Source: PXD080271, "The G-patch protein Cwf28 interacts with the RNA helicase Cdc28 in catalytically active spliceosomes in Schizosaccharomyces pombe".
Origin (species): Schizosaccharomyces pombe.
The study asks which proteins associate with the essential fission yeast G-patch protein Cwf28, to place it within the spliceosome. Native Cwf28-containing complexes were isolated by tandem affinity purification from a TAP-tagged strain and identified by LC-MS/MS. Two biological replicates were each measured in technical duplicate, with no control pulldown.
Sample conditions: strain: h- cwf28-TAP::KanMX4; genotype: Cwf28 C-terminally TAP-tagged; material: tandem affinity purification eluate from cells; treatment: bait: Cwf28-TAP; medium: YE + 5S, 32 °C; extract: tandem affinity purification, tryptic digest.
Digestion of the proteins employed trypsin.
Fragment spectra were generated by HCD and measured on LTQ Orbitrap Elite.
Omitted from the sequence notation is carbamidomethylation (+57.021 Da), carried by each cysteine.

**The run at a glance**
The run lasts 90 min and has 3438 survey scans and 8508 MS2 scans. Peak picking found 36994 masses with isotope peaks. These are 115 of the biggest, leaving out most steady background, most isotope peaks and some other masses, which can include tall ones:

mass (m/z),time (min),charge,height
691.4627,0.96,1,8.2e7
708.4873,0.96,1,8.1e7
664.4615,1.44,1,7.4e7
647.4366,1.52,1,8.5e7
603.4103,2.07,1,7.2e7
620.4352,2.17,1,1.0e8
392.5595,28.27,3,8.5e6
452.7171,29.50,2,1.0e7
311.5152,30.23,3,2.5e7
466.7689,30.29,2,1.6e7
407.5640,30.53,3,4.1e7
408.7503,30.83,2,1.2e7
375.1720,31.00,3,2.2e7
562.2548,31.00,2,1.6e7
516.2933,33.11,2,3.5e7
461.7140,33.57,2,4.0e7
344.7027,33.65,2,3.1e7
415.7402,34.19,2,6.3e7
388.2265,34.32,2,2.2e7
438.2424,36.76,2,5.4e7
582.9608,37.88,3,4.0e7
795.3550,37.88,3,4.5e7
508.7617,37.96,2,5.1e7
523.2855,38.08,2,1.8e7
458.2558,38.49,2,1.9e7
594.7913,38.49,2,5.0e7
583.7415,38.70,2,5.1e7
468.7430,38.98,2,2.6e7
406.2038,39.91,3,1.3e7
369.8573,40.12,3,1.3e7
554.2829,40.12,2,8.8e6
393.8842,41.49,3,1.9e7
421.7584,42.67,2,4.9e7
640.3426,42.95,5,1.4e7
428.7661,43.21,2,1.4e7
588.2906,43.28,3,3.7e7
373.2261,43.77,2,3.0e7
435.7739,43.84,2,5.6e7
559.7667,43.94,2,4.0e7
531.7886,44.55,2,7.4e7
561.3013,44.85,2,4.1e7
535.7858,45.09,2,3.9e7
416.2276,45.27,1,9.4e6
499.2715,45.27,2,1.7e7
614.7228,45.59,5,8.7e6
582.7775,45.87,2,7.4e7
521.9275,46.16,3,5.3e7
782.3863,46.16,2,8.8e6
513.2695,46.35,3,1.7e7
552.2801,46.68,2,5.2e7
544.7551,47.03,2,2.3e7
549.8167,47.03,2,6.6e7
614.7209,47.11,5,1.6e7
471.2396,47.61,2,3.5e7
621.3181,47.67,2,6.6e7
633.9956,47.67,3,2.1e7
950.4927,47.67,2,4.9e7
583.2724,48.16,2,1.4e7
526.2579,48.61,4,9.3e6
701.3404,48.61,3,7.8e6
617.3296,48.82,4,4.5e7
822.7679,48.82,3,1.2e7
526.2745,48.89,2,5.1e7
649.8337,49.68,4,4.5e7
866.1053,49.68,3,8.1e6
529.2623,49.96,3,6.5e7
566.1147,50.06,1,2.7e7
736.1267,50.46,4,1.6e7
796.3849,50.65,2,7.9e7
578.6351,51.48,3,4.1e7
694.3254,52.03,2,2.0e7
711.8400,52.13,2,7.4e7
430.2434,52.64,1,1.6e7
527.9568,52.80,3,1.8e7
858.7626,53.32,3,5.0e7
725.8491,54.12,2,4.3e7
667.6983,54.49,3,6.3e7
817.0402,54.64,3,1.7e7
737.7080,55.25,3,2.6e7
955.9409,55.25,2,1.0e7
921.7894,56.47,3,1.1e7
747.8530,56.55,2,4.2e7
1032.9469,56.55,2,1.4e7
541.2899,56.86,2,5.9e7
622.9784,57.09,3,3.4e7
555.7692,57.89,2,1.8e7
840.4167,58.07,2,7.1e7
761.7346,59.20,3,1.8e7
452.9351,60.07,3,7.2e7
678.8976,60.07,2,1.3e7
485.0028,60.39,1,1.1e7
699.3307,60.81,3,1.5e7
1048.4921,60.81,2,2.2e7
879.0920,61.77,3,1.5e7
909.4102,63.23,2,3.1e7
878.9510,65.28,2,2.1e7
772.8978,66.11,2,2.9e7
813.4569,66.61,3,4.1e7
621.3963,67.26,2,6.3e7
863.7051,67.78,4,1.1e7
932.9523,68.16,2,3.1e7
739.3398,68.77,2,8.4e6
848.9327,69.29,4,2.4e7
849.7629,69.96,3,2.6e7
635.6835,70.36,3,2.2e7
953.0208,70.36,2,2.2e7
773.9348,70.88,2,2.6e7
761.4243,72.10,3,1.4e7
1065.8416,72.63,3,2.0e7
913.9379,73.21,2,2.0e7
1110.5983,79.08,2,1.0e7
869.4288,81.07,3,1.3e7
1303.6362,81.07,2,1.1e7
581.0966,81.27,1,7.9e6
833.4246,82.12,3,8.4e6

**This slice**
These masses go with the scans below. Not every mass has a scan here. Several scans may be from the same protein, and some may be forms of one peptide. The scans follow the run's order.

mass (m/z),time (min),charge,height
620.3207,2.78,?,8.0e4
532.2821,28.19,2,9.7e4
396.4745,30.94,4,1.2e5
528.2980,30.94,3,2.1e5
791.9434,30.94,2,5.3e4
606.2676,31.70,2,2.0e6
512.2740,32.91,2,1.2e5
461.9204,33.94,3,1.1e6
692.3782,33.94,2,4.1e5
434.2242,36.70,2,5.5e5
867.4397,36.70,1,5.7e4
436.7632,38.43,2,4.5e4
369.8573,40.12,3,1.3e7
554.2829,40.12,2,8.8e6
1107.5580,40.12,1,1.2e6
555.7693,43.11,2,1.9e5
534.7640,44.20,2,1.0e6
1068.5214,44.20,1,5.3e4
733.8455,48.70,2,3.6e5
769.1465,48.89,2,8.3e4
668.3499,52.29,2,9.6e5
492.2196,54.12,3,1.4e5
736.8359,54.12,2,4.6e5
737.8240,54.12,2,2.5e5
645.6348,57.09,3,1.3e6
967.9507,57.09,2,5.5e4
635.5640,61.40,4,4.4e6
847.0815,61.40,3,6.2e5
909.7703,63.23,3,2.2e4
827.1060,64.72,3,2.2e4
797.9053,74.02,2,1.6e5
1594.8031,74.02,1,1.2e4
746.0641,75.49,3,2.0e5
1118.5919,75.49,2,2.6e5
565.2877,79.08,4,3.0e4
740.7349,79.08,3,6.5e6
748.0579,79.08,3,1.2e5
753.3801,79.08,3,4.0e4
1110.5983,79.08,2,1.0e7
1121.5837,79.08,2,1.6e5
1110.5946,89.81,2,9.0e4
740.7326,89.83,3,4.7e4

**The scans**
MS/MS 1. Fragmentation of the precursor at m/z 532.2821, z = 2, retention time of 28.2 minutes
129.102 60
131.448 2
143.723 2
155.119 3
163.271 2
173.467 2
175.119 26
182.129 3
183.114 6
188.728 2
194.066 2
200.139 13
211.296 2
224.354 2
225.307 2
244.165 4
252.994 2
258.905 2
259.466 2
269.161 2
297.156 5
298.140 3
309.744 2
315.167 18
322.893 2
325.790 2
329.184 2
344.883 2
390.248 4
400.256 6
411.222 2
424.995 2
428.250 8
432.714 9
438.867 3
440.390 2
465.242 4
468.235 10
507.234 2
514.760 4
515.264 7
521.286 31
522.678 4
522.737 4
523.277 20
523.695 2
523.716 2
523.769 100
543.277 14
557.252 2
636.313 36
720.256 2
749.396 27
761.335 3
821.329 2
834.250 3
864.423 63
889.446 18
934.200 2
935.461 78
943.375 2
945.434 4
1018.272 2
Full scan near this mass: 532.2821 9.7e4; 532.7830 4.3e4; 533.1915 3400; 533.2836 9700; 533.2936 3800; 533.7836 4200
Match: KADIDMSKR
Certainty: 99%
Competing matches: nothing close
Marked peaks: 175.119: y1, 182.129: b2-H2O, 183.114: b2-NH3, 200.139: b2, 297.156: b3-H2O, 298.140: b3-NH3, 315.167: b3, 390.248: y3, 400.256: a4, 411.222: b4-NH3, 428.250: b4, 432.714: y7^2, 468.235: y8^2, 521.286: y4, 523.277: parent-H2O^2, 523.769: parent-NH3^2, 543.277: b5, 636.313: y5, 749.396: y6, 864.423: y7, 889.446: b8, 935.461: y8

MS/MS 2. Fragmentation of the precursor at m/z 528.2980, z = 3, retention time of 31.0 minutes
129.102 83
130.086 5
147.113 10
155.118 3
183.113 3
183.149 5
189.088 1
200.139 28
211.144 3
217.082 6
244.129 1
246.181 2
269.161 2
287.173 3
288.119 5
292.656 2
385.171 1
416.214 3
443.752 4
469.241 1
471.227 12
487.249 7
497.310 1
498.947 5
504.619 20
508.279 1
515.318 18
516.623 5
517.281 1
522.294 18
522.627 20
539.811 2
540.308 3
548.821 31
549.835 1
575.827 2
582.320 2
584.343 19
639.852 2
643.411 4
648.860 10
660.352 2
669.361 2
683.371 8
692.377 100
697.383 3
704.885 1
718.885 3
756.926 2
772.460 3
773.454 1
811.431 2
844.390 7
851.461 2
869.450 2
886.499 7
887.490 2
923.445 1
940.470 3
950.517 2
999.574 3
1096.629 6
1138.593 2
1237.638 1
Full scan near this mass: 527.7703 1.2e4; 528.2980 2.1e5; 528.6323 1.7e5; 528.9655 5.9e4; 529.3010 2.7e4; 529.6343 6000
Match: AKSEAPLNEKPATVK
Certainty: 99%
Competing matches: nothing close
Marked peaks: 129.102: y1-H2O, 130.086: y1-NH3, 147.113: y1, 183.113: b2-NH3, 183.149: int PL-CO, 189.088: int SE-CO, 200.139: b2, 211.144: int PL, 217.082: int SE, 244.129: b5^2, 246.181: y2, 269.161: b3-H2O, 287.173: b3, 288.119: int SEA, 292.656: b6^2, 385.171: int SEAP, 416.214: b4, 443.752: y8^2, 469.241: b5-H2O, 487.249: b5, 497.310: y5-H2O, 504.619: y14^3, 515.318: y5, 522.294: parent-H2O^3, 522.627: parent-NH3^3, 539.811: y10-H2O^2, 540.308: y10-NH3^2, 548.821: y10^2, 575.827: y11-NH3^2, 582.320: int PLNEK, 584.343: y11^2, 639.852: y12-H2O^2, 643.411: y6, 648.860: y12^2, 660.352: b13-H2O^2, 669.361: b13^2, 683.371: y13-H2O^2, 692.377: y13^2, 697.383: b7, 718.885: b14^2, 772.460: y7, 811.431: b8, 886.499: y8, 923.445: b9-NH3, 940.470: b9, 999.574: y9, 1096.629: y10

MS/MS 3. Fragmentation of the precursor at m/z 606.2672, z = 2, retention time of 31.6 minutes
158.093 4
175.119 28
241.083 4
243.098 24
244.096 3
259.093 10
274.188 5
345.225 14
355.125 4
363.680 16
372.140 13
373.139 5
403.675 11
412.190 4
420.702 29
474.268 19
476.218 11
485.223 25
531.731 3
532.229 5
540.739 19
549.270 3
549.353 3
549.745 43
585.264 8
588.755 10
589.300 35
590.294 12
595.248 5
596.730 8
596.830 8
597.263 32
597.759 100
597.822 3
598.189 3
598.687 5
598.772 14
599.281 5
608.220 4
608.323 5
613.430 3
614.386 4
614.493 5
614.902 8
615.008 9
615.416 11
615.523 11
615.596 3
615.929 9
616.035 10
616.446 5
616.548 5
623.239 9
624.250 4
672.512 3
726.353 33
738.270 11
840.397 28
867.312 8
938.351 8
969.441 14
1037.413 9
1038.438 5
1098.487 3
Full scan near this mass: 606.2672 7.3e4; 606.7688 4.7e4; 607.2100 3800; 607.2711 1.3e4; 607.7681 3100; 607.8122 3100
Match: [+42.0106]-AEENHDEAVR
Certainty: 99%
Competing matches: nothing close
Marked peaks: 158.093: y1-NH3, 175.119: y1, 241.083: int EE-H2O, 243.098: b2, 259.093: int EE, 274.188: y2, 345.225: y3, 355.125: int EEN-H2O, 363.680: y6^2, 372.140: b3, 373.139: int EEN, 412.190: y7-NH3^2, 420.702: y7^2, 474.268: y4, 476.218: y8-H2O^2, 485.223: y8^2, 540.739: y9-H2O^2, 549.745: y9^2, 589.300: y5, 595.248: a5, 597.263: parent-H2O^2, 597.759: parent-NH3^2, 623.239: b5, 726.353: y6, 738.270: b6, 840.397: y7, 867.312: b7, 938.351: b8, 969.441: y8, 1037.413: b9, 1098.487: y9

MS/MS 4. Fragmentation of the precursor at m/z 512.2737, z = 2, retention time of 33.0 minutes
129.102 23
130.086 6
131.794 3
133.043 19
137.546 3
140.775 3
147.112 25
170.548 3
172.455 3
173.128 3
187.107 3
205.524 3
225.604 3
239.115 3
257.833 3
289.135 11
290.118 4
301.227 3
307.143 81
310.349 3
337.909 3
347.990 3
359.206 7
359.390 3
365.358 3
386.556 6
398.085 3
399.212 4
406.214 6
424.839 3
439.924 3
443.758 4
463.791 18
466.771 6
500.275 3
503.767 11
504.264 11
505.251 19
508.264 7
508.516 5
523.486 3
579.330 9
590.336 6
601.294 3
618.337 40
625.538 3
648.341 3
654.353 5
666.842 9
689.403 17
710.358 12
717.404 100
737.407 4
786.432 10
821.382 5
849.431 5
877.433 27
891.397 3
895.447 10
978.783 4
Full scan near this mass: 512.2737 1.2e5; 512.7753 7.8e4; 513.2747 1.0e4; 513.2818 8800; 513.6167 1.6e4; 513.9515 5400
Match: RYANIVCK
Certainty: 95%
Competing matches: nothing close
Marked peaks: 129.102: y1-H2O, 130.086: y1-NH3, 133.043: Imm-C(cam), 147.112: y1, 290.118: y2-NH3, 307.143: y2, 359.206: b6^2, 406.214: y3, 505.251: b4, 590.336: a5, 618.337: b5, 717.404: b6, 877.433: b7

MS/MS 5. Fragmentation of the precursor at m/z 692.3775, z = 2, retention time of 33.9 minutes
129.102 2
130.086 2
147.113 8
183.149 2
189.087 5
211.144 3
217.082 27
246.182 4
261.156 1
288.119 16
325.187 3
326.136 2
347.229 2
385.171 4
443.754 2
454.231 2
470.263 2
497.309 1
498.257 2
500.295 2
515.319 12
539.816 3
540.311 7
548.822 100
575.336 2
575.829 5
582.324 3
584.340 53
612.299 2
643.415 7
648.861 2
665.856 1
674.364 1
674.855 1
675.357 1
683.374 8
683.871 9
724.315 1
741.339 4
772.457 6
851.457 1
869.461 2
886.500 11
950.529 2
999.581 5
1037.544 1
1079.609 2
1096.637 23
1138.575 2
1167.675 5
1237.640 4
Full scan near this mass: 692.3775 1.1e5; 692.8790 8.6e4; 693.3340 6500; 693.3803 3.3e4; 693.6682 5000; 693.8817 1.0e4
Against scan 2, the neutral mass is about 199.13 Da lighter. Recurring here: scan 2's y7, y8, y8^2, y9, y10, y10^2, y11^2 and y12^2. Moved by the same mass: scan 2's b4 to 217.082 (b2 here), b5 to 288.119 (b3 here), b7 to 498.257 (b5 here), b8 to 612.299 (b6 here), b9 to 741.339 (b7 here).
Match: SEAPLNEKPATVK
Certainty: 99%
Competing matches: nothing close
Marked peaks: 129.102: y1-H2O, 130.086: y1-NH3, 147.113: y1, 183.149: int PL-CO, 189.087: a2, 211.144: int PL, 217.082: b2, 246.182: y2, 288.119: b3, 325.187: int PLN, 347.229: y3, 385.171: b4, 443.754: y8^2, 454.231: int PLNE, 470.263: a5, 497.309: y5-H2O, 498.257: b5, 500.295: y9^2, 515.319: y5, 539.816: y10-H2O^2, 540.311: y10-NH3^2, 548.822: y10^2, 575.336: y11-H2O^2, 575.829: y11-NH3^2, 582.324: int PLNEK, 584.340: y11^2, 612.299: b6, 643.415: y6, 648.861: y12^2, 683.374: parent-H2O^2, 683.871: parent-NH3^2, 724.315: b7-NH3, 741.339: b7, 772.457: y7, 886.500: y8, 999.581: y9, 1079.609: y10-NH3, 1096.637: y10, 1138.575: b11, 1167.675: y11, 1237.640: b12

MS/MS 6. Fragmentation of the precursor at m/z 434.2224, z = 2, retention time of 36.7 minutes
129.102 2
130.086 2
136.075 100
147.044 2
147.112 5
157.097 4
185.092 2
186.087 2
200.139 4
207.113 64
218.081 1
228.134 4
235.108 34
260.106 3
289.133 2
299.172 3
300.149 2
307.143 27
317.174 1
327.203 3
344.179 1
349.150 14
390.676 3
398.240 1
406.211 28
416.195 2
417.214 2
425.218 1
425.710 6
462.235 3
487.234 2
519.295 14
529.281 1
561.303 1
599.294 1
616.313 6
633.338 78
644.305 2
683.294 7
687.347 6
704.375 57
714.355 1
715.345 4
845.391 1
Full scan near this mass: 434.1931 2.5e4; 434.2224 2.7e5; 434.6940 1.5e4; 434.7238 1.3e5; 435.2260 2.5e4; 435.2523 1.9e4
Compared with scan 4, the neutral mass is about 156.10 Da lighter. Recurring here: scan 4's y1, y2 and y3. Moved by the same mass: that scan's b4 to 349.150 (b3 here), b5 to 462.235 (b4 here), b6 to 561.303 (b5 here).
Match: YANIVCK
Certainty: 99%
Competing matches: nothing close
Marked peaks: 129.102: y1-H2O, 130.086: y1-NH3, 136.075: Imm-Y, 147.112: y1, 186.087: int AN, 200.139: int NI-CO, 207.113: a2, 228.134: int NI, 235.108: b2, 260.106: int VC, 289.133: y2-H2O, 299.172: int ANI, 307.143: y2, 317.174: y5^2, 327.203: int NIV, 344.179: y6-NH3^2, 349.150: b3, 398.240: int ANIV, 406.211: y3, 425.218: parent-H2O^2, 425.710: parent-NH3^2, 462.235: b4, 487.234: int NIVC, 519.295: y4, 561.303: b5, 616.313: y5-NH3, 633.338: y5, 687.347: y6-NH3, 704.375: y6

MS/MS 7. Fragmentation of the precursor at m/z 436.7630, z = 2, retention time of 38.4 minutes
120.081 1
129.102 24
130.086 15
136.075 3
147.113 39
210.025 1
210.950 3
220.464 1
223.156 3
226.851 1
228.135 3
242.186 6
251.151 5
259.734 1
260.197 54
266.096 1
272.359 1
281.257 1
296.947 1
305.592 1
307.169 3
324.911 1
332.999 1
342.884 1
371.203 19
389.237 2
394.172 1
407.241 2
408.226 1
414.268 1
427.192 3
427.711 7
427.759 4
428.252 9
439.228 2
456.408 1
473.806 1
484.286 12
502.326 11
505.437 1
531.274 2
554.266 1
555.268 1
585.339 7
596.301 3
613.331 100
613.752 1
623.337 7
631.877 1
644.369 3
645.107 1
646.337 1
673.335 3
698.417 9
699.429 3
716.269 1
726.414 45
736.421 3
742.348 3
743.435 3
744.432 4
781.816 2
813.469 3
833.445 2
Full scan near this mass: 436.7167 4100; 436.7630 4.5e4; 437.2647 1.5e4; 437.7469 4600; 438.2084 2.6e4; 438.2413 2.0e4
Match: RVDIELK
Certainty: 95%
Competing matches: nothing close
Marked peaks: 129.102: y1-H2O, 130.086: y1-NH3, 147.113: y1, 242.186: y2-H2O, 260.197: y2, 307.169: b5^2, 371.203: b3, 389.237: y3, 427.759: parent-H2O^2, 428.252: parent-NH3^2, 484.286: b4, 502.326: y4, 585.339: a5, 596.301: b5-NH3, 613.331: b5, 698.417: a6, 726.414: b6

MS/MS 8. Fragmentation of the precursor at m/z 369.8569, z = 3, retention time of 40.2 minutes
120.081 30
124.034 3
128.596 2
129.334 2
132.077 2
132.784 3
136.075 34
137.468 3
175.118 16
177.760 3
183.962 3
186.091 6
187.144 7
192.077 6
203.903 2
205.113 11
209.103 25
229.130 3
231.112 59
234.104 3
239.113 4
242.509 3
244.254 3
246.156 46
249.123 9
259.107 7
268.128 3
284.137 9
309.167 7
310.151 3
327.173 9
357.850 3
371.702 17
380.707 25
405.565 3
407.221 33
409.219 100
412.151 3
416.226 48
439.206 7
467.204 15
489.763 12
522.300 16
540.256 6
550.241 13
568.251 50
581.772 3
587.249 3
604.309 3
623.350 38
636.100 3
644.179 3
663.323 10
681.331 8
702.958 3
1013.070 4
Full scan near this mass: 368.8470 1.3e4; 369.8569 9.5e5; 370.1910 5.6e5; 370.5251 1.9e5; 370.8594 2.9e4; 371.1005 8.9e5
Match: EFAHTLYAR
Certainty: 99%
Competing matches: nothing close
Marked peaks: 120.081: Imm-F, 136.075: Imm-Y, 175.118: y1, 205.113: y3^2, 209.103: int AH, 229.130: y2-NH3, 234.104: b4-H2O^2, 239.113: int HT, 246.156: y2, 249.123: a2, 259.107: b2-H2O, 310.151: int AHT, 371.702: y6-H2O^2, 380.707: y6^2, 407.221: y7-H2O^2, 409.219: y3, 416.226: y7^2, 467.204: b4-H2O, 489.763: y8^2, 522.300: y4, 568.251: b5-H2O, 623.350: y5, 681.331: b6-H2O

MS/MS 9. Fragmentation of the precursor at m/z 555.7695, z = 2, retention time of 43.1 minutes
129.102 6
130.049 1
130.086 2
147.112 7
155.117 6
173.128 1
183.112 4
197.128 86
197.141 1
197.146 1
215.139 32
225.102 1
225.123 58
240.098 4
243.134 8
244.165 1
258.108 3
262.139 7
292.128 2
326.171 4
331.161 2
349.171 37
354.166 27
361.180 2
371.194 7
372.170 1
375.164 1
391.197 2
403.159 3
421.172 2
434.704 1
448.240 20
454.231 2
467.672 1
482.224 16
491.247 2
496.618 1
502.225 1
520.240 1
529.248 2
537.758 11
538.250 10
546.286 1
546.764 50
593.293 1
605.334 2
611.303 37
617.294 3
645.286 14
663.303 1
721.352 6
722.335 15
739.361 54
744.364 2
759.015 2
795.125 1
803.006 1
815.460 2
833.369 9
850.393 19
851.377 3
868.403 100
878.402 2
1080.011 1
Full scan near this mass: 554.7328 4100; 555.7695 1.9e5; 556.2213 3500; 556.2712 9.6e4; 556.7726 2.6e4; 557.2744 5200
Match: [+42.0106]-SLEQYVSDK
Certainty: 99%
Competing matches: nothing close
Marked peaks: 129.102: y1-H2O, 130.049: b1, 130.086: y1-NH3, 147.112: y1, 215.139: a2, 225.123: b2-H2O, 240.098: int EQ-H2O, 243.134: b2, 258.108: int EQ, 262.139: y2, 292.128: int QY, 331.161: y3-H2O, 349.171: y3, 354.166: b3-H2O, 361.180: y6-H2O^2, 371.194: int LEQ, 391.197: int QYV, 403.159: int EQY-H2O, 421.172: int EQY, 434.704: y7^2, 448.240: y4, 482.224: b4-H2O, 491.247: y8^2, 520.240: int EQYV, 546.764: parent-H2O^2, 593.293: y5-H2O, 611.303: y5, 645.286: b5-H2O, 663.303: b5, 721.352: y6-H2O, 722.335: y6-NH3, 739.361: y6, 850.393: y7-H2O, 851.377: y7-NH3, 868.403: y7

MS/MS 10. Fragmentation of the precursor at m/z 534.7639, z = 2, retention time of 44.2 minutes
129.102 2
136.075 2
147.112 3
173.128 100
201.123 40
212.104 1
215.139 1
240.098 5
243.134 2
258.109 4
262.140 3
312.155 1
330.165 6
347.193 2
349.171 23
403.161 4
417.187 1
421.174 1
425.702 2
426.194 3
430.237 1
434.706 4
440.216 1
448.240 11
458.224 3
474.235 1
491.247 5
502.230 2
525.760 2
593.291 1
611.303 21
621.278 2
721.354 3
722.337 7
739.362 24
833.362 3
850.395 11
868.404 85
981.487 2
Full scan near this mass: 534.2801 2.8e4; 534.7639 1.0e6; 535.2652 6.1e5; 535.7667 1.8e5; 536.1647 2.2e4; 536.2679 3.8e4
Compared with scan 9, the neutral mass is about 42.01 Da lighter. Recurring here: that scan's y2, y3, y4, y5, y6, y7, y7^2 and y8^2. Shifted by that mass: that scan's b2 to 201.123.
Match: SLEQYVSDK
Certainty: 99%
Competing matches: nothing close
Marked peaks: 129.102: y1-H2O, 136.075: Imm-Y, 147.112: y1, 173.128: a2, 201.123: b2, 215.139: int LE-CO, 240.098: int EQ-H2O, 243.134: int LE, 258.109: int EQ, 262.140: y2, 312.155: b3-H2O, 330.165: b3, 349.171: y3, 403.161: int EQY-H2O, 421.174: int EQY, 425.702: y7-H2O^2, 426.194: y7-NH3^2, 434.706: y7^2, 440.216: b4-H2O, 448.240: y4, 458.224: b4, 491.247: y8^2, 525.760: parent-H2O^2, 593.291: y5-H2O, 611.303: y5, 721.354: y6-H2O, 722.337: y6-NH3, 739.362: y6, 850.395: y7-H2O, 868.404: y7, 981.487: y8

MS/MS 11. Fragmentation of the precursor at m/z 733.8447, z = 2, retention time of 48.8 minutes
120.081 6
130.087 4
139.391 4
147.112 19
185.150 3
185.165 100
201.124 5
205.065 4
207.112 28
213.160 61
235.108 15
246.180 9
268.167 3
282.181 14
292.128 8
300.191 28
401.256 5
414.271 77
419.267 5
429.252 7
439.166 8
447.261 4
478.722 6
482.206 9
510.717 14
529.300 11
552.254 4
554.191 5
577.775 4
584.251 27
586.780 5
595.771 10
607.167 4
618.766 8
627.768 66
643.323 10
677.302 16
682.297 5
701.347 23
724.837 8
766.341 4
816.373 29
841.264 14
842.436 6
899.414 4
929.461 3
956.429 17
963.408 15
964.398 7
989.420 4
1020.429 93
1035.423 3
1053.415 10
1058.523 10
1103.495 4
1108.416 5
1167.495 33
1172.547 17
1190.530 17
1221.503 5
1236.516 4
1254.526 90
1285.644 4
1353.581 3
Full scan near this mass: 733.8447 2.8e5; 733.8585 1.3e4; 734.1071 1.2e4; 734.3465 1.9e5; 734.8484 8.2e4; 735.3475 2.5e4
Match: LVSFGM[+15.9949]DGDDPAVK
Certainty: 99%
Competing matches: nothing close
Marked peaks: 120.081: Imm-F, 130.087: y1-NH3, 147.112: y1, 185.165: a2, 205.065: int GM[+15.9949], 207.112: int SF-CO, 213.160: b2, 235.108: int SF, 246.180: y2, 268.167: int PAV, 282.181: b3-H2O, 292.128: int SFG, 300.191: b3, 414.271: y4, 419.267: a4, 429.252: b4-H2O, 439.166: int SFGM[+15.9949], 447.261: b4, 478.722: y10-CH4SO^2, 482.206: y9^2, 510.717: y10^2, 529.300: y5, 552.254: y11-CH4SO^2, 584.251: y11^2, 595.771: y12-CH4SO^2, 618.766: y12-H2O^2, 627.768: y12^2, 677.302: y13^2, 701.347: y7, 724.837: parent-H2O^2, 766.341: b7, 816.373: y8, 899.414: y9-CH4SO, 956.429: y10-CH4SO, 963.408: y9, 989.420: b10-CH4SO, 1020.429: y10, 1053.415: b10, 1103.495: y11-CH4SO, 1167.495: y11, 1190.530: y12-CH4SO, 1221.503: b12, 1236.516: y12-H2O, 1254.526: y12

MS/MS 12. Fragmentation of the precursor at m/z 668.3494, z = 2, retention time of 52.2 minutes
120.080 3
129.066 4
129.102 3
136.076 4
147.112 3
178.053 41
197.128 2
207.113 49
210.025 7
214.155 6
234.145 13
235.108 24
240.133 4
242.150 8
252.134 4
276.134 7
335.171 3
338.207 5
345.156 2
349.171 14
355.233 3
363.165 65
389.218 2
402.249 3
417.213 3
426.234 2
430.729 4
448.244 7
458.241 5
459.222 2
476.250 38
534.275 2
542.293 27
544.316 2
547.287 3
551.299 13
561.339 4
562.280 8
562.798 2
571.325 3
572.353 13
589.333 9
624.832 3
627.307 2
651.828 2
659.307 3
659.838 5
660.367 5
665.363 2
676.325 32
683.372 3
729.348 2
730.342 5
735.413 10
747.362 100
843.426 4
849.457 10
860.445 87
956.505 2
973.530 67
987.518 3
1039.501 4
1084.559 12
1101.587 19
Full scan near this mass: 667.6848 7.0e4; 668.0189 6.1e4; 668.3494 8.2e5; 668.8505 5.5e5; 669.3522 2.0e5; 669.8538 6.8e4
Match: SFQLLANNVDSK
Certainty: 99%
Competing matches: nothing close
Marked peaks: 120.080: Imm-F, 129.102: y1-H2O, 147.112: y1, 207.113: a2, 214.155: int QL-CO, 234.145: y2, 235.108: b2, 242.150: int QL, 276.134: int FQ, 335.171: a3, 345.156: b3-H2O, 349.171: y3, 355.233: int QLL, 363.165: b3, 389.218: int FQL, 430.729: y8^2, 448.244: y4, 458.241: b4-H2O, 459.222: b4-NH3, 476.250: b4, 542.293: y10-H2O^2, 551.299: y10^2, 561.339: a5, 562.280: y5, 571.325: b5-H2O, 589.333: b5, 624.832: y11^2, 659.838: parent-NH3^2, 660.367: b6, 676.325: y6, 729.348: y7-H2O, 730.342: y7-NH3, 747.362: y7, 843.426: y8-NH3, 860.445: y8, 956.505: y9-NH3, 973.530: y9, 987.518: b9, 1101.587: y10

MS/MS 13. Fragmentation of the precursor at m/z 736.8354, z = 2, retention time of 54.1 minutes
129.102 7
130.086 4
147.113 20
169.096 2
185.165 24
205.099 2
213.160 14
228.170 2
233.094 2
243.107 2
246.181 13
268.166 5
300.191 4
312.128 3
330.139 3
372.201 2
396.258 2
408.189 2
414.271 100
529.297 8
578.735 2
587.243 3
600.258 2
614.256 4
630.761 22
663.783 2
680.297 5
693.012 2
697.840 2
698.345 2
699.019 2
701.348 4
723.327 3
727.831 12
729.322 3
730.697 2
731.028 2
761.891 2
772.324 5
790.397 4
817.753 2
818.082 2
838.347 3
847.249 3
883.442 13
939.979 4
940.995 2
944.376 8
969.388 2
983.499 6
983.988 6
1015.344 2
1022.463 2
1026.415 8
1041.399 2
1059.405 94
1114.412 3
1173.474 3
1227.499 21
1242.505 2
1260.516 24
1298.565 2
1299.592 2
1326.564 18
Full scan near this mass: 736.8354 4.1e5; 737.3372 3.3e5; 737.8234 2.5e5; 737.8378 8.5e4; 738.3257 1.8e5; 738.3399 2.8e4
Against scan 11, the neutral mass is about 5.98 Da heavier. The peaks in common include that scan's b2, b3, y1, y2, y4, y5 and y7. Moved by the same mass: scan 11's b7 to 772.324, b10 to 1059.405, b12 to 1227.499, y9 to 969.388, y10 to 1026.415.
Match: LVSFGMDGDDPAVK and a sodium ion in place of a proton (+21.982 Da), position not fixed by the fragments
Certainty: 90%
Competing matches: nothing close
Marked peaks: 129.102: y1-H2O, 130.086: y1-NH3, 147.113: y1, 169.096: int PA, 185.165: a2, 205.099: int FG, 213.160: b2, 228.170: y2-H2O, 246.181: y2, 268.166: int PAV, 300.191: b3, 396.258: y4-H2O, 414.271: y4, 529.297: y5, 578.735: y11-NH3^2, 587.243: y11^2, 630.761: y12^2, 680.297: y13^2, 701.348: y7, 727.831: parent-H2O^2, 772.324: b7, 838.347: y8, 944.376: b9, 969.388: y9, 1026.415: y10, 1041.399: b10-H2O, 1059.405: b10, 1173.474: y11, 1227.499: b12, 1242.505: y12-H2O, 1260.516: y12, 1298.565: a13, 1326.564: b13

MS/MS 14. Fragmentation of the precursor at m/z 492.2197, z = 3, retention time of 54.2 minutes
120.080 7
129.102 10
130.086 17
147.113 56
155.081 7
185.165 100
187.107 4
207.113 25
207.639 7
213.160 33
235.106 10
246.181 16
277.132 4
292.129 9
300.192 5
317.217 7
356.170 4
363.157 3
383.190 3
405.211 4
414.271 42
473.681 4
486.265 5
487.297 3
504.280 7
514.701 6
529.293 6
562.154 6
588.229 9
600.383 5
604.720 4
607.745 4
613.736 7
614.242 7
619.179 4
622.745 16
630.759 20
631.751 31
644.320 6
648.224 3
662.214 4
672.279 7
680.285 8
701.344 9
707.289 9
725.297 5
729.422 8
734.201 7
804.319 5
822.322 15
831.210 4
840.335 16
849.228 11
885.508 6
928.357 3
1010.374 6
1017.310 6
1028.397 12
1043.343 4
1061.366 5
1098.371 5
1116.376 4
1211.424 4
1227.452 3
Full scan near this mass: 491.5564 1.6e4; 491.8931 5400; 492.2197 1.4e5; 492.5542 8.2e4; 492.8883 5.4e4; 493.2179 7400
Against scan 13, the neutral mass is about 1.98 Da heavier. Shared peaks include scan 13's b2, b3, y1, y2, y4, y5 and y7. Shifted by that mass, divided by the ion's charge: scan 13's b10 to 1061.366, y8 to 840.335, y10 to 1028.397, y11^2 to 588.229, y12^2 to 631.751.
Match: LVSFGMDGDDPAVK + an aluminium ion in place of three protons (+23.958 Da) (site open)
Certainty: 90%
Competing matches: nothing close
Marked peaks: 120.080: Imm-F, 129.102: y1-H2O, 130.086: y1-NH3, 147.113: y1, 185.165: a2, 187.107: int VS, 207.113: int SF-CO, 207.639: y4^2, 213.160: b2, 235.106: int SF, 246.181: y2, 292.129: int SFG, 300.192: b3, 317.217: y3, 383.190: int DPAV, 414.271: y4, 486.265: b5-H2O, 504.280: b5, 514.701: y10^2, 529.293: y5, 588.229: y11^2, 622.745: y12-H2O^2, 631.751: y12^2, 644.320: y6, 672.279: y13-H2O^2, 701.344: y7, 822.322: y8-H2O, 840.335: y8, 928.357: b9-H2O, 1010.374: y10-H2O, 1028.397: y10, 1061.366: b10

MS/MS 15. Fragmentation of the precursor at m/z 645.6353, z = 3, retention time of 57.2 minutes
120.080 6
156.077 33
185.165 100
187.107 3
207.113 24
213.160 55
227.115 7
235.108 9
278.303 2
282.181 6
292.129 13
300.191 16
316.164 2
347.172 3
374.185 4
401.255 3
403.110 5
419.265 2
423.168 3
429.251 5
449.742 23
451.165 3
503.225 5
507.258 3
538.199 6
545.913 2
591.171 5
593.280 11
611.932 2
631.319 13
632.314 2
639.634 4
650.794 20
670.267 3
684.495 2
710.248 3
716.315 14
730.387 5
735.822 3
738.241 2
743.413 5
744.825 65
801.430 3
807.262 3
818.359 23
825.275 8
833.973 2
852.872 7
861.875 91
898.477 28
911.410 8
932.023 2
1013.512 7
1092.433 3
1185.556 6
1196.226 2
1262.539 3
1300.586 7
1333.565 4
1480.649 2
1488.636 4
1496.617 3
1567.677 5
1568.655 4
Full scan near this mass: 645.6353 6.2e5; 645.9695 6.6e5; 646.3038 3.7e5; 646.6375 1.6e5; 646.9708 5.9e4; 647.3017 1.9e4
Against scan 14, this peptide measures about 460.25 Da heavier. The peaks in common include scan 14's b2 and b3. Shifted by that mass, divided by the ion's charge: scan 14's y8 to 1300.586 (y12 here), y10 to 1488.636 (y14 here), y10^2 to 744.825 (y14^2 here), y11^2 to 818.359 (y15^2 here), y12^2 to 861.875 (y16^2 here).
Match: LVSFGMDGDDPAVKEFAH
Certainty: 99%
Competing matches: nothing close
Marked peaks: 120.080: Imm-F, 156.077: y1, 185.165: a2, 187.107: int VS, 207.113: int SF-CO, 213.160: b2, 227.115: y2, 235.108: int SF, 282.181: b3-H2O, 292.129: int SFG, 300.191: b3, 316.164: y5^2, 374.185: y3, 403.110: int DGDD, 423.168: int SFGM, 429.251: b4-H2O, 449.742: y8^2, 451.165: int FGMD, 503.225: y4, 507.258: y9^2, 545.913: y15^3, 593.280: y11^2, 631.319: y5, 639.634: parent-H2O^3, 650.794: y12^2, 716.315: y13^2, 730.387: y6, 735.822: y14-H2O^2, 744.825: y14^2, 801.430: y7, 818.359: y15^2, 852.872: y16-H2O^2, 861.875: y16^2, 898.477: y8, 911.410: y17^2, 1013.512: y9, 1185.556: y11, 1300.586: y12, 1488.636: y14

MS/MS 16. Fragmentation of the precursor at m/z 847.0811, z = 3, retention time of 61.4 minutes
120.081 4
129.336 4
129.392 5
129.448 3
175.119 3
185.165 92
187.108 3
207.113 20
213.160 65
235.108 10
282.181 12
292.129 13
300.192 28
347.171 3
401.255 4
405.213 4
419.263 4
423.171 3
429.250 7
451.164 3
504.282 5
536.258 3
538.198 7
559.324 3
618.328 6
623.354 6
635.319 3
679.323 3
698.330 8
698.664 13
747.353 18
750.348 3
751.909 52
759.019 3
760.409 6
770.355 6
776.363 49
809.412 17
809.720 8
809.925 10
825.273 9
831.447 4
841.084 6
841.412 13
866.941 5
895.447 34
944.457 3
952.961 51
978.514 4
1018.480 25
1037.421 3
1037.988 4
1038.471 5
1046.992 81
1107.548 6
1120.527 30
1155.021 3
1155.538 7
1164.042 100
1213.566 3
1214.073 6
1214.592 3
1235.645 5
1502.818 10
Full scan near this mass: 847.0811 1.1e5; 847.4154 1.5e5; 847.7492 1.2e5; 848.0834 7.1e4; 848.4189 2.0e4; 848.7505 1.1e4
Compared with scan 15, this peptide measures about 604.34 Da heavier. Shared peaks include scan 15's b2 and b3. Shifted by that mass: that scan's y1 to 760.409 (y6 here), y2 to 831.447 (y7 here), y3 to 978.514 (y8 here), y4 to 1107.548 (y9 here), y5 to 1235.645 (y10 here).
Match: LVSFGMDGDDPAVKEFAHTLYAR
Certainty: 99%
Competing matches: nothing close
Marked peaks: 120.081: Imm-F, 175.119: y1, 185.165: a2, 187.108: int VS, 207.113: int SF-CO, 213.160: b2, 235.108: int SF, 282.181: b3-H2O, 292.129: int SFG, 300.192: b3, 405.213: int KEF, 423.171: int SFGM, 429.250: b4-H2O, 451.164: int FGMD, 504.282: b5, 618.328: y10^2, 623.354: y5, 635.319: b6, 747.353: y20^3, 750.348: b7, 751.909: y13^2, 760.409: y6, 776.363: y21^3, 831.447: y7, 841.084: parent-H2O^3, 841.412: parent-NH3^3, 866.941: y15^2, 895.447: y16^2, 952.961: y17^2, 978.514: y8, 1018.480: y18^2, 1037.421: b10, 1037.988: y19-H2O^2, 1038.471: y19-NH3^2, 1046.992: y19^2, 1107.548: y9, 1120.527: y20^2, 1155.538: y21-NH3^2, 1164.042: y21^2, 1213.566: y22^2, 1214.073: y22^2 iso1, 1235.645: y10, 1502.818: y13

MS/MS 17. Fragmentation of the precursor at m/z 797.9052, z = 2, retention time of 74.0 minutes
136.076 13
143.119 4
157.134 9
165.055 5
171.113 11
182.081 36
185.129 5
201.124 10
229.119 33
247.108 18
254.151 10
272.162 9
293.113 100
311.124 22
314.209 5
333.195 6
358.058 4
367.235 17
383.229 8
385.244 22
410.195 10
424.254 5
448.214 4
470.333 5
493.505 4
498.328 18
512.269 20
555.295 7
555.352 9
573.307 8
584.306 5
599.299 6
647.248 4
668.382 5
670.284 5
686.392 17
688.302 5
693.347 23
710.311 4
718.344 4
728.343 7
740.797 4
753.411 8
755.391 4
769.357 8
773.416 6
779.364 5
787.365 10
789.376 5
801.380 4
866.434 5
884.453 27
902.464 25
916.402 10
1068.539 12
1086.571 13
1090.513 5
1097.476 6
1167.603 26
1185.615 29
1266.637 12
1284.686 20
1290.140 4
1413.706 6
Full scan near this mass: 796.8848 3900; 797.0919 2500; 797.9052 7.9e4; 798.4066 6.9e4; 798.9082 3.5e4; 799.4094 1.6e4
Match: AISLLGMSEPSVVEY
Certainty: 99%
Competing matches: nothing close
Marked peaks: 136.076: Imm-Y, 143.119: int LG-CO, 157.134: a2, 171.113: int LG, 182.081: y1, 185.129: b2, 201.124: int IS, 229.119: int VE, 254.151: b3-H2O, 272.162: b3, 293.113: y2-H2O, 311.124: y2, 314.209: int ISL, 367.235: b4-H2O, 383.229: int PSVV, 385.244: b4, 410.195: y3, 470.333: a5, 498.328: b5, 512.269: int PSVVE, 555.352: b6, 668.382: b7-H2O, 686.392: b7, 693.347: y6, 773.416: b8, 884.453: b9-H2O, 902.464: b9, 1068.539: b11-H2O, 1097.476: y10, 1167.603: b12-H2O, 1185.615: b12, 1284.686: b13, 1413.706: b14

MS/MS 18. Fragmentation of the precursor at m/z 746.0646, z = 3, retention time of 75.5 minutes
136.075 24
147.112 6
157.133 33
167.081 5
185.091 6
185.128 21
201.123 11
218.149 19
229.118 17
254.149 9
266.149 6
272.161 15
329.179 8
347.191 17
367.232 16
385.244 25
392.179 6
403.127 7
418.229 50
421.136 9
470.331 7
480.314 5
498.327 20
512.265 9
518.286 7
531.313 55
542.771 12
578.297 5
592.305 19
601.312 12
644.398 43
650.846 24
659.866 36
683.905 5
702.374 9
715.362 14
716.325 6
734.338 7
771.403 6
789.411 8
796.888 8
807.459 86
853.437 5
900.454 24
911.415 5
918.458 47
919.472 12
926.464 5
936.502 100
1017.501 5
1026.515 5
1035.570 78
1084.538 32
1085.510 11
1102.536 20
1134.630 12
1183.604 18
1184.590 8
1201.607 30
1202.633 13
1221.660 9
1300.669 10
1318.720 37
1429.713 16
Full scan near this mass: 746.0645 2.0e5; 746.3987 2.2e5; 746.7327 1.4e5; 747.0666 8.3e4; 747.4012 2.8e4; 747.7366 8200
Relative to scan 17, the neutral mass is about 641.38 Da heavier. Shared peaks include scan 17's b2, b3, b4 and b5.
Match: AISLLGM[+15.9949]SEPSVVEYLIAEAK
Certainty: 99%
Competing matches: nothing close
Marked peaks: 136.075: Imm-Y, 147.112: y1, 157.133: a2, 167.081: int PS-H2O, 185.091: int PS, 185.128: b2, 201.123: y2-NH3, 218.149: y2, 229.118: int VE, 254.149: b3-H2O, 272.161: b3, 329.179: y3-H2O, 347.191: y3, 367.232: b4-H2O, 385.244: b4, 392.179: int VEY, 418.229: y4, 421.136: int GM[+15.9949]SE, 470.331: a5, 480.314: b5-H2O, 498.327: b5, 518.286: y9^2, 531.313: y5, 644.398: y6, 659.866: y12^2, 702.374: b7, 771.403: b8-H2O, 789.411: b8, 807.459: y7, 900.454: b9-H2O, 918.458: b9, 919.472: y8-NH3, 926.464: y17^2, 936.502: y8, 1026.515: y19^2, 1035.570: y9, 1084.538: b11-H2O, 1102.536: b11, 1134.630: y10, 1183.604: b12-H2O, 1201.607: b12, 1221.660: y11, 1300.669: b13, 1318.720: y12, 1429.713: b14

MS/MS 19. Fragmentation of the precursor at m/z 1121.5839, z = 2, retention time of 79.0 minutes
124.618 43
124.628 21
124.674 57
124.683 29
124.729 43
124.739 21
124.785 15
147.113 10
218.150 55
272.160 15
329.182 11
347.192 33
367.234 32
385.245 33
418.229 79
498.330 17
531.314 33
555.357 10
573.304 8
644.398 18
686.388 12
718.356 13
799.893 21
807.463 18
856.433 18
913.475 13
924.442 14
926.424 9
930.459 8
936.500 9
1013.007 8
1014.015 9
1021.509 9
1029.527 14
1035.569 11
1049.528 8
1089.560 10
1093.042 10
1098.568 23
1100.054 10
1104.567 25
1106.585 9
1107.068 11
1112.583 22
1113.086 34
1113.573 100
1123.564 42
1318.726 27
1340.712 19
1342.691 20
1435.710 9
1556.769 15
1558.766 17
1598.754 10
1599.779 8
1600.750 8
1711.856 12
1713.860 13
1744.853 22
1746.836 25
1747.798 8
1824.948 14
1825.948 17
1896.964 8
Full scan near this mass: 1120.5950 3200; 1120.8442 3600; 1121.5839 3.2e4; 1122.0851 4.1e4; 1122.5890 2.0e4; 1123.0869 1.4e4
Against scan 18, this peptide measures about 5.98 Da heavier. Shared peaks include that scan's y3, y4, y5, y6, y7, y8, y9 and y12. Shifted by that mass, divided by the ion's charge: that scan's b9 to 924.442, b14 to 1435.710, y19^2 to 1029.527.
Match: AISLLGMSEPSVVEYLIAEAK with a sodium ion in place of a proton (+21.982 Da); the site is not settled
Certainty: 90%
Competing matches: nothing close
Marked peaks: 147.113: y1, 218.150: y2, 272.160: b3, 329.182: y3-H2O, 347.192: y3, 367.234: b4-H2O, 385.245: b4, 418.229: y4, 498.330: b5, 531.314: y5, 555.357: b6, 644.398: y6, 686.388: b7, 807.463: y7, 924.442: b9, 936.500: y8, 1021.509: b10, 1029.527: y19^2, 1035.569: y9, 1112.583: parent-H2O^2, 1113.086: parent-NH3^2, 1318.726: y12, 1435.710: b14, 1556.769: y14, 1598.754: b15, 1711.856: b16, 1744.853: y16, 1824.948: b17, 1825.948: b17 iso1

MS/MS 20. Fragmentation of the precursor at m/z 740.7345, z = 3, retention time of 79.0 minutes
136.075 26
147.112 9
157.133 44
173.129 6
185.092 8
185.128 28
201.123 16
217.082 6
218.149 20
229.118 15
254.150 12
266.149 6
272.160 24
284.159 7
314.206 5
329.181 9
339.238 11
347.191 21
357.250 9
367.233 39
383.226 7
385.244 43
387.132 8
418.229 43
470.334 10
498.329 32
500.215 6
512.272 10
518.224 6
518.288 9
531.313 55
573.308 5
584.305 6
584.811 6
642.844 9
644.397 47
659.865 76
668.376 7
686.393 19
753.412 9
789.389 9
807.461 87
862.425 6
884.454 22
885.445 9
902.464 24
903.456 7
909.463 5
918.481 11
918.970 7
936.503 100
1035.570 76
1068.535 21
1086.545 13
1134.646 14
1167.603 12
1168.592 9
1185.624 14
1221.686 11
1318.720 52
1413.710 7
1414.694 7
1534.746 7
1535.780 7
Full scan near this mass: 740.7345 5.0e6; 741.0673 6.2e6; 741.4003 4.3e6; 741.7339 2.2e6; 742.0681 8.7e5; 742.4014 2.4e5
Relative to scan 18, the neutral mass is about 15.99 Da lighter. Recurring here: that scan's y6, y7, y8, y9, y9^2, y10, y12 and y12^2. Moved by the same mass, divided by the ion's charge: that scan's b7 to 686.393, b9 to 902.464, b11 to 1086.545, b12 to 1185.624, y17^2 to 918.481.
Match: AISLLGMSEPSVVEYLIAEAK
Certainty: 99%
Competing matches: nothing close
Marked peaks: 136.075: Imm-Y, 147.112: y1, 157.133: a2, 185.092: int PS, 185.128: b2, 201.123: y2-NH3, 217.082: int SE, 218.149: y2, 229.118: int VE, 254.150: b3-H2O, 266.149: int PSV-H2O, 272.160: b3, 284.159: int PSV, 314.206: int ISL, 329.181: y3-H2O, 347.191: y3, 357.250: a4, 367.233: b4-H2O, 383.226: int PSVV, 385.244: b4, 418.229: y4, 470.334: a5, 498.329: b5, 512.272: int PSVVE, 518.288: y9^2, 531.313: y5, 644.397: y6, 659.865: y12^2, 668.376: b7-H2O, 686.393: b7, 807.461: y7, 884.454: b9-H2O, 902.464: b9, 909.463: y17-H2O^2, 918.481: y17^2, 936.503: y8, 1035.570: y9, 1068.535: b11-H2O, 1086.545: b11, 1134.646: y10, 1167.603: b12-H2O, 1185.624: b12, 1318.720: y12

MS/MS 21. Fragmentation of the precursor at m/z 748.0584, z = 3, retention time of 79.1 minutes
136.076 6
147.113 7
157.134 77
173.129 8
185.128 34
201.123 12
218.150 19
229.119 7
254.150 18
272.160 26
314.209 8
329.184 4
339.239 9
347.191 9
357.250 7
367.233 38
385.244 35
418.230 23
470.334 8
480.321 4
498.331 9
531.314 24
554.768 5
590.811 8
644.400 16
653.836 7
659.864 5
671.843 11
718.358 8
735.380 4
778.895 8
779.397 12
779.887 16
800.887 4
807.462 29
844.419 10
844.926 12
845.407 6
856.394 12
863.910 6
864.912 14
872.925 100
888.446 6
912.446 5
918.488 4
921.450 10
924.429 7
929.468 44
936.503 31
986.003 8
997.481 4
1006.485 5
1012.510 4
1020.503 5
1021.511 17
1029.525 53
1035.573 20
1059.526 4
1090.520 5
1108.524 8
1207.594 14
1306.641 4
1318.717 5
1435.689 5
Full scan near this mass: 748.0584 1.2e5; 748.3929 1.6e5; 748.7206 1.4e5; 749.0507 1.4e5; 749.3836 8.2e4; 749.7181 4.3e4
Same neutral mass as scan 19, at another charge and at about the same time. Recurring here: scan 19's y4, y5, y6, y7, y8, y9, y12 and y19^2.
Match: AISLLGMSEPSVVEYLIAEAK plus a sodium ion in place of a proton (+21.982 Da), site not determined
Certainty: 90%
Competing matches: nothing close
Marked peaks: 136.076: Imm-Y, 147.113: y1, 157.134: a2, 185.128: b2, 201.123: y2-NH3, 218.150: y2, 229.119: int VE, 254.150: b3-H2O, 272.160: b3, 314.209: int ISL, 329.184: y3-H2O, 347.191: y3, 357.250: a4, 367.233: b4-H2O, 385.244: b4, 418.230: y4, 470.334: a5, 480.321: b5-H2O, 498.331: b5, 531.314: y5, 644.400: y6, 659.864: y12^2, 735.380: y13^2, 778.895: y14^2, 779.397: y14^2 iso1, 807.462: y7, 844.419: y15^2, 844.926: y15^2 iso1, 863.910: y16-H2O^2, 872.925: y16^2, 918.488: y8-H2O, 929.468: y17^2, 936.503: y8, 986.003: y18^2, 1020.503: y19-H2O^2, 1021.511: b10, 1029.525: y19^2, 1035.573: y9, 1090.520: b11-H2O, 1108.524: b11, 1207.594: b12, 1318.717: y12, 1435.689: b14

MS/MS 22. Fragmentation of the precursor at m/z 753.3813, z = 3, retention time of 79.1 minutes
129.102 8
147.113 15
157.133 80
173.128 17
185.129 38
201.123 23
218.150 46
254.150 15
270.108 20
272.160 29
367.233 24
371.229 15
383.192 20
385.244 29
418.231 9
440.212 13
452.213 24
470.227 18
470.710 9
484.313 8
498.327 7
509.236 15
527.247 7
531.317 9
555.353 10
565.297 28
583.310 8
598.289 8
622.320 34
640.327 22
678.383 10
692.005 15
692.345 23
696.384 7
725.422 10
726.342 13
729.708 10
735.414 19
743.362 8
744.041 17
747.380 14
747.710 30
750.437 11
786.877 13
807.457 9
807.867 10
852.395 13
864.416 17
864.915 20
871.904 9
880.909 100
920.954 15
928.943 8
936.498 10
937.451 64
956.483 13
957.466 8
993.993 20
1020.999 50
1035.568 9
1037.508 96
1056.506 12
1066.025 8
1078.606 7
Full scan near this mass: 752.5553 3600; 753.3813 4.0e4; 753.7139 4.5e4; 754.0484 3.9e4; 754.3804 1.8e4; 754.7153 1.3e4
Compared with scan 20, the neutral mass is about 37.94 Da heavier. Shared peaks include scan 20's b5, y1, y2, y4, y5, y7, y8 and y9. Shifted by that mass, divided by the ion's charge: that scan's y17^2 to 937.451.
Match: AISLLGMSEPSVVEYLIAEAK with a calcium ion in place of two protons (+37.947 Da) (unlocalised)
Certainty: 90%
Competing matches: nothing close
Marked peaks: 129.102: y1-H2O, 147.113: y1, 157.133: a2, 185.129: b2, 201.123: y2-NH3, 218.150: y2, 254.150: b3-H2O, 272.160: b3, 367.233: b4-H2O, 371.229: int SLLG, 385.244: b4, 418.231: y4, 498.327: b5, 531.317: y5, 555.353: b6, 692.005: y19^3, 692.345: y19^3 iso1, 743.362: y13^2, 747.380: parent-H2O^3, 747.710: parent-NH3^3, 786.877: y14^2, 807.457: y7, 852.395: y15^2, 871.904: y16-H2O^2, 880.909: y16^2, 928.943: y17-NH3^2, 936.498: y8, 937.451: y17^2, 993.993: y18^2, 1035.568: y9, 1037.508: y19^2

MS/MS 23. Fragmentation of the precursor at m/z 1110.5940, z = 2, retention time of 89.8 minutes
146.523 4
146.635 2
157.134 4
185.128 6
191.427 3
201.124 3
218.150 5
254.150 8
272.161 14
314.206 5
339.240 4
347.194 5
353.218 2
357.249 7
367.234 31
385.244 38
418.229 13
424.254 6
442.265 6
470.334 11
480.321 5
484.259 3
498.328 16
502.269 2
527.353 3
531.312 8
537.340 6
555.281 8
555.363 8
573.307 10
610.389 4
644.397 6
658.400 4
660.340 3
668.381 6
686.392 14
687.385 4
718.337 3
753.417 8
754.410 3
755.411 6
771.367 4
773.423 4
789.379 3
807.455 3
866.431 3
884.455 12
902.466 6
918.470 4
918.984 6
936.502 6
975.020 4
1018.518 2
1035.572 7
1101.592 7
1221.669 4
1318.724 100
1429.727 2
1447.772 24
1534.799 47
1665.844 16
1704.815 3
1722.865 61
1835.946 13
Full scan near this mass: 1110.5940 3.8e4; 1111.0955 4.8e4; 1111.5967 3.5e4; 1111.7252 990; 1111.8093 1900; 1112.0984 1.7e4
The same neutral mass as scan 20, at another charge, but 11 min later. Recurring here: scan 20's y4, y5, y6, y7, y8, y9, y12 and y17^2.
Match: AISLLGMSEPSVVEYLIAEAK
Certainty: 99%
Competing matches: nothing close
Marked peaks: 157.134: a2, 185.128: b2, 201.124: y2-NH3, 218.150: y2, 254.150: b3-H2O, 272.161: b3, 314.206: int ISL, 347.194: y3, 357.249: a4, 367.234: b4-H2O, 385.244: b4, 418.229: y4, 470.334: a5, 480.321: b5-H2O, 498.328: b5, 531.312: y5, 537.340: b6-H2O, 644.397: y6, 668.381: b7-H2O, 686.392: b7, 755.411: b8-H2O, 773.423: b8, 807.455: y7, 884.455: b9-H2O, 902.466: b9, 918.470: y17^2, 936.502: y8, 975.020: y18^2, 1035.572: y9, 1101.592: parent-H2O^2, 1221.669: y11, 1318.724: y12, 1447.772: y13, 1534.799: y14, 1665.844: y15, 1722.865: y16, 1835.946: y17

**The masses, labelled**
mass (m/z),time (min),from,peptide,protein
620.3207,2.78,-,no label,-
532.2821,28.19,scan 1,KADIDMSKR,rps1801
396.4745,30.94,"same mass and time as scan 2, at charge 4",AKSEAPLNEKPATVK,rps1502
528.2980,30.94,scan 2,AKSEAPLNEKPATVK,rps1502
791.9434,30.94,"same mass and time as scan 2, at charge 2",AKSEAPLNEKPATVK,rps1502
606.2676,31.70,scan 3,[+42.0106]-AEENHDEAVR,rps1502
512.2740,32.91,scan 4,RYANIVCK,rps1801
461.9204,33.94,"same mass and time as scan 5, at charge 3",SEAPLNEKPATVK,rps1502
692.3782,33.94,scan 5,SEAPLNEKPATVK,rps1502
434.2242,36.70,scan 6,YANIVCK,rps1801
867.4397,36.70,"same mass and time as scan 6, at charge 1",YANIVCK,rps1801
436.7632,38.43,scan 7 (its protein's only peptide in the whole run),RVDIELK,rpl902 (rests on one peptide)
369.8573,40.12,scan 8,EFAHTLYAR,cdc28
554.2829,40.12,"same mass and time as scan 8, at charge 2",EFAHTLYAR,cdc28
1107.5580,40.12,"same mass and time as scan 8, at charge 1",EFAHTLYAR,cdc28
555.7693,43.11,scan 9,[+42.0106]-SLEQYVSDK,cdc28
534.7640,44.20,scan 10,SLEQYVSDK,cdc28
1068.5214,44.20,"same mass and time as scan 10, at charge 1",SLEQYVSDK,cdc28
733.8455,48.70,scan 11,LVSFGM[+15.9949]DGDDPAVK,cdc28
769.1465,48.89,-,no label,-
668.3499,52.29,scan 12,SFQLLANNVDSK,rps1801
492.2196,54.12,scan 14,LVSFGMDGDDPAVK with an aluminium ion in place of three protons (+23.958 Da) (unlocalised),cdc28
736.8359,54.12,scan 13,LVSFGMDGDDPAVK with a sodium ion in place of a proton (+21.982 Da) (unlocalised),cdc28
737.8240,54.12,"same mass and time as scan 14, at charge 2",LVSFGMDGDDPAVK with an aluminium ion in place of three protons (+23.958 Da) (unlocalised),cdc28
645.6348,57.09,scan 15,LVSFGMDGDDPAVKEFAH,cdc28
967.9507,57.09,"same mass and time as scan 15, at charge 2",LVSFGMDGDDPAVKEFAH,cdc28
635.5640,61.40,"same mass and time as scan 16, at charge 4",LVSFGMDGDDPAVKEFAHTLYAR,cdc28
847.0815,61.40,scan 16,LVSFGMDGDDPAVKEFAHTLYAR,cdc28
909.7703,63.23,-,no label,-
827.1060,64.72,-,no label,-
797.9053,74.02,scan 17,AISLLGMSEPSVVEY,cdc28
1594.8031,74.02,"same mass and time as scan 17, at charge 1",AISLLGMSEPSVVEY,cdc28
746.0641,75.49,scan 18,AISLLGM[+15.9949]SEPSVVEYLIAEAK,cdc28
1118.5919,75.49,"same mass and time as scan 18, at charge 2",AISLLGM[+15.9949]SEPSVVEYLIAEAK,cdc28
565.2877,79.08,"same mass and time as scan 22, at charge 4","AISLLGMSEPSVVEYLIAEAK and a calcium ion in place of two protons (+37.947 Da), position not fixed by the fragments",cdc28
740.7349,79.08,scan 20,AISLLGMSEPSVVEYLIAEAK,cdc28
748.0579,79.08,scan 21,AISLLGMSEPSVVEYLIAEAK + a sodium ion in place of a proton (+21.982 Da) (site open),cdc28
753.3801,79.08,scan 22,AISLLGMSEPSVVEYLIAEAK with a calcium ion in place of two protons (+37.947 Da) (unlocalised),cdc28
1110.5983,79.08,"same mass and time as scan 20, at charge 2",AISLLGMSEPSVVEYLIAEAK,cdc28
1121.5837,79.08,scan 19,AISLLGMSEPSVVEYLIAEAK with a sodium ion in place of a proton (+21.982 Da) (unlocalised),cdc28
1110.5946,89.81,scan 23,AISLLGMSEPSVVEYLIAEAK,cdc28
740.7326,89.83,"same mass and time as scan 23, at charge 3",AISLLGMSEPSVVEYLIAEAK,cdc28

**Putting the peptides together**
- Scans 1, 4, 6 and 12: 4 peptides of Small ribosomal subunit protein uS13A (rps1801, P0CT66). These scans cover residues 39-55 and 95-106 of its 152 residues.
- Scans 2, 3 and 5: 3 peptides of Small ribosomal subunit protein uS19B (rps1502, Q9UTQ6). These scans cover residues 2-11 and 72-86 of its 154 residues.
- Scans 8, 9, 10, 11, 13, 14, 15, 16, 17, 18, 19, 20, 21, 22 and 23: 7 peptides of Pre-mRNA-splicing factor ATP-dependent RNA helicase-like protein cdc28 (cdc28, Q10752). These scans cover residues 2-31 and 43-65 of its 1055 residues.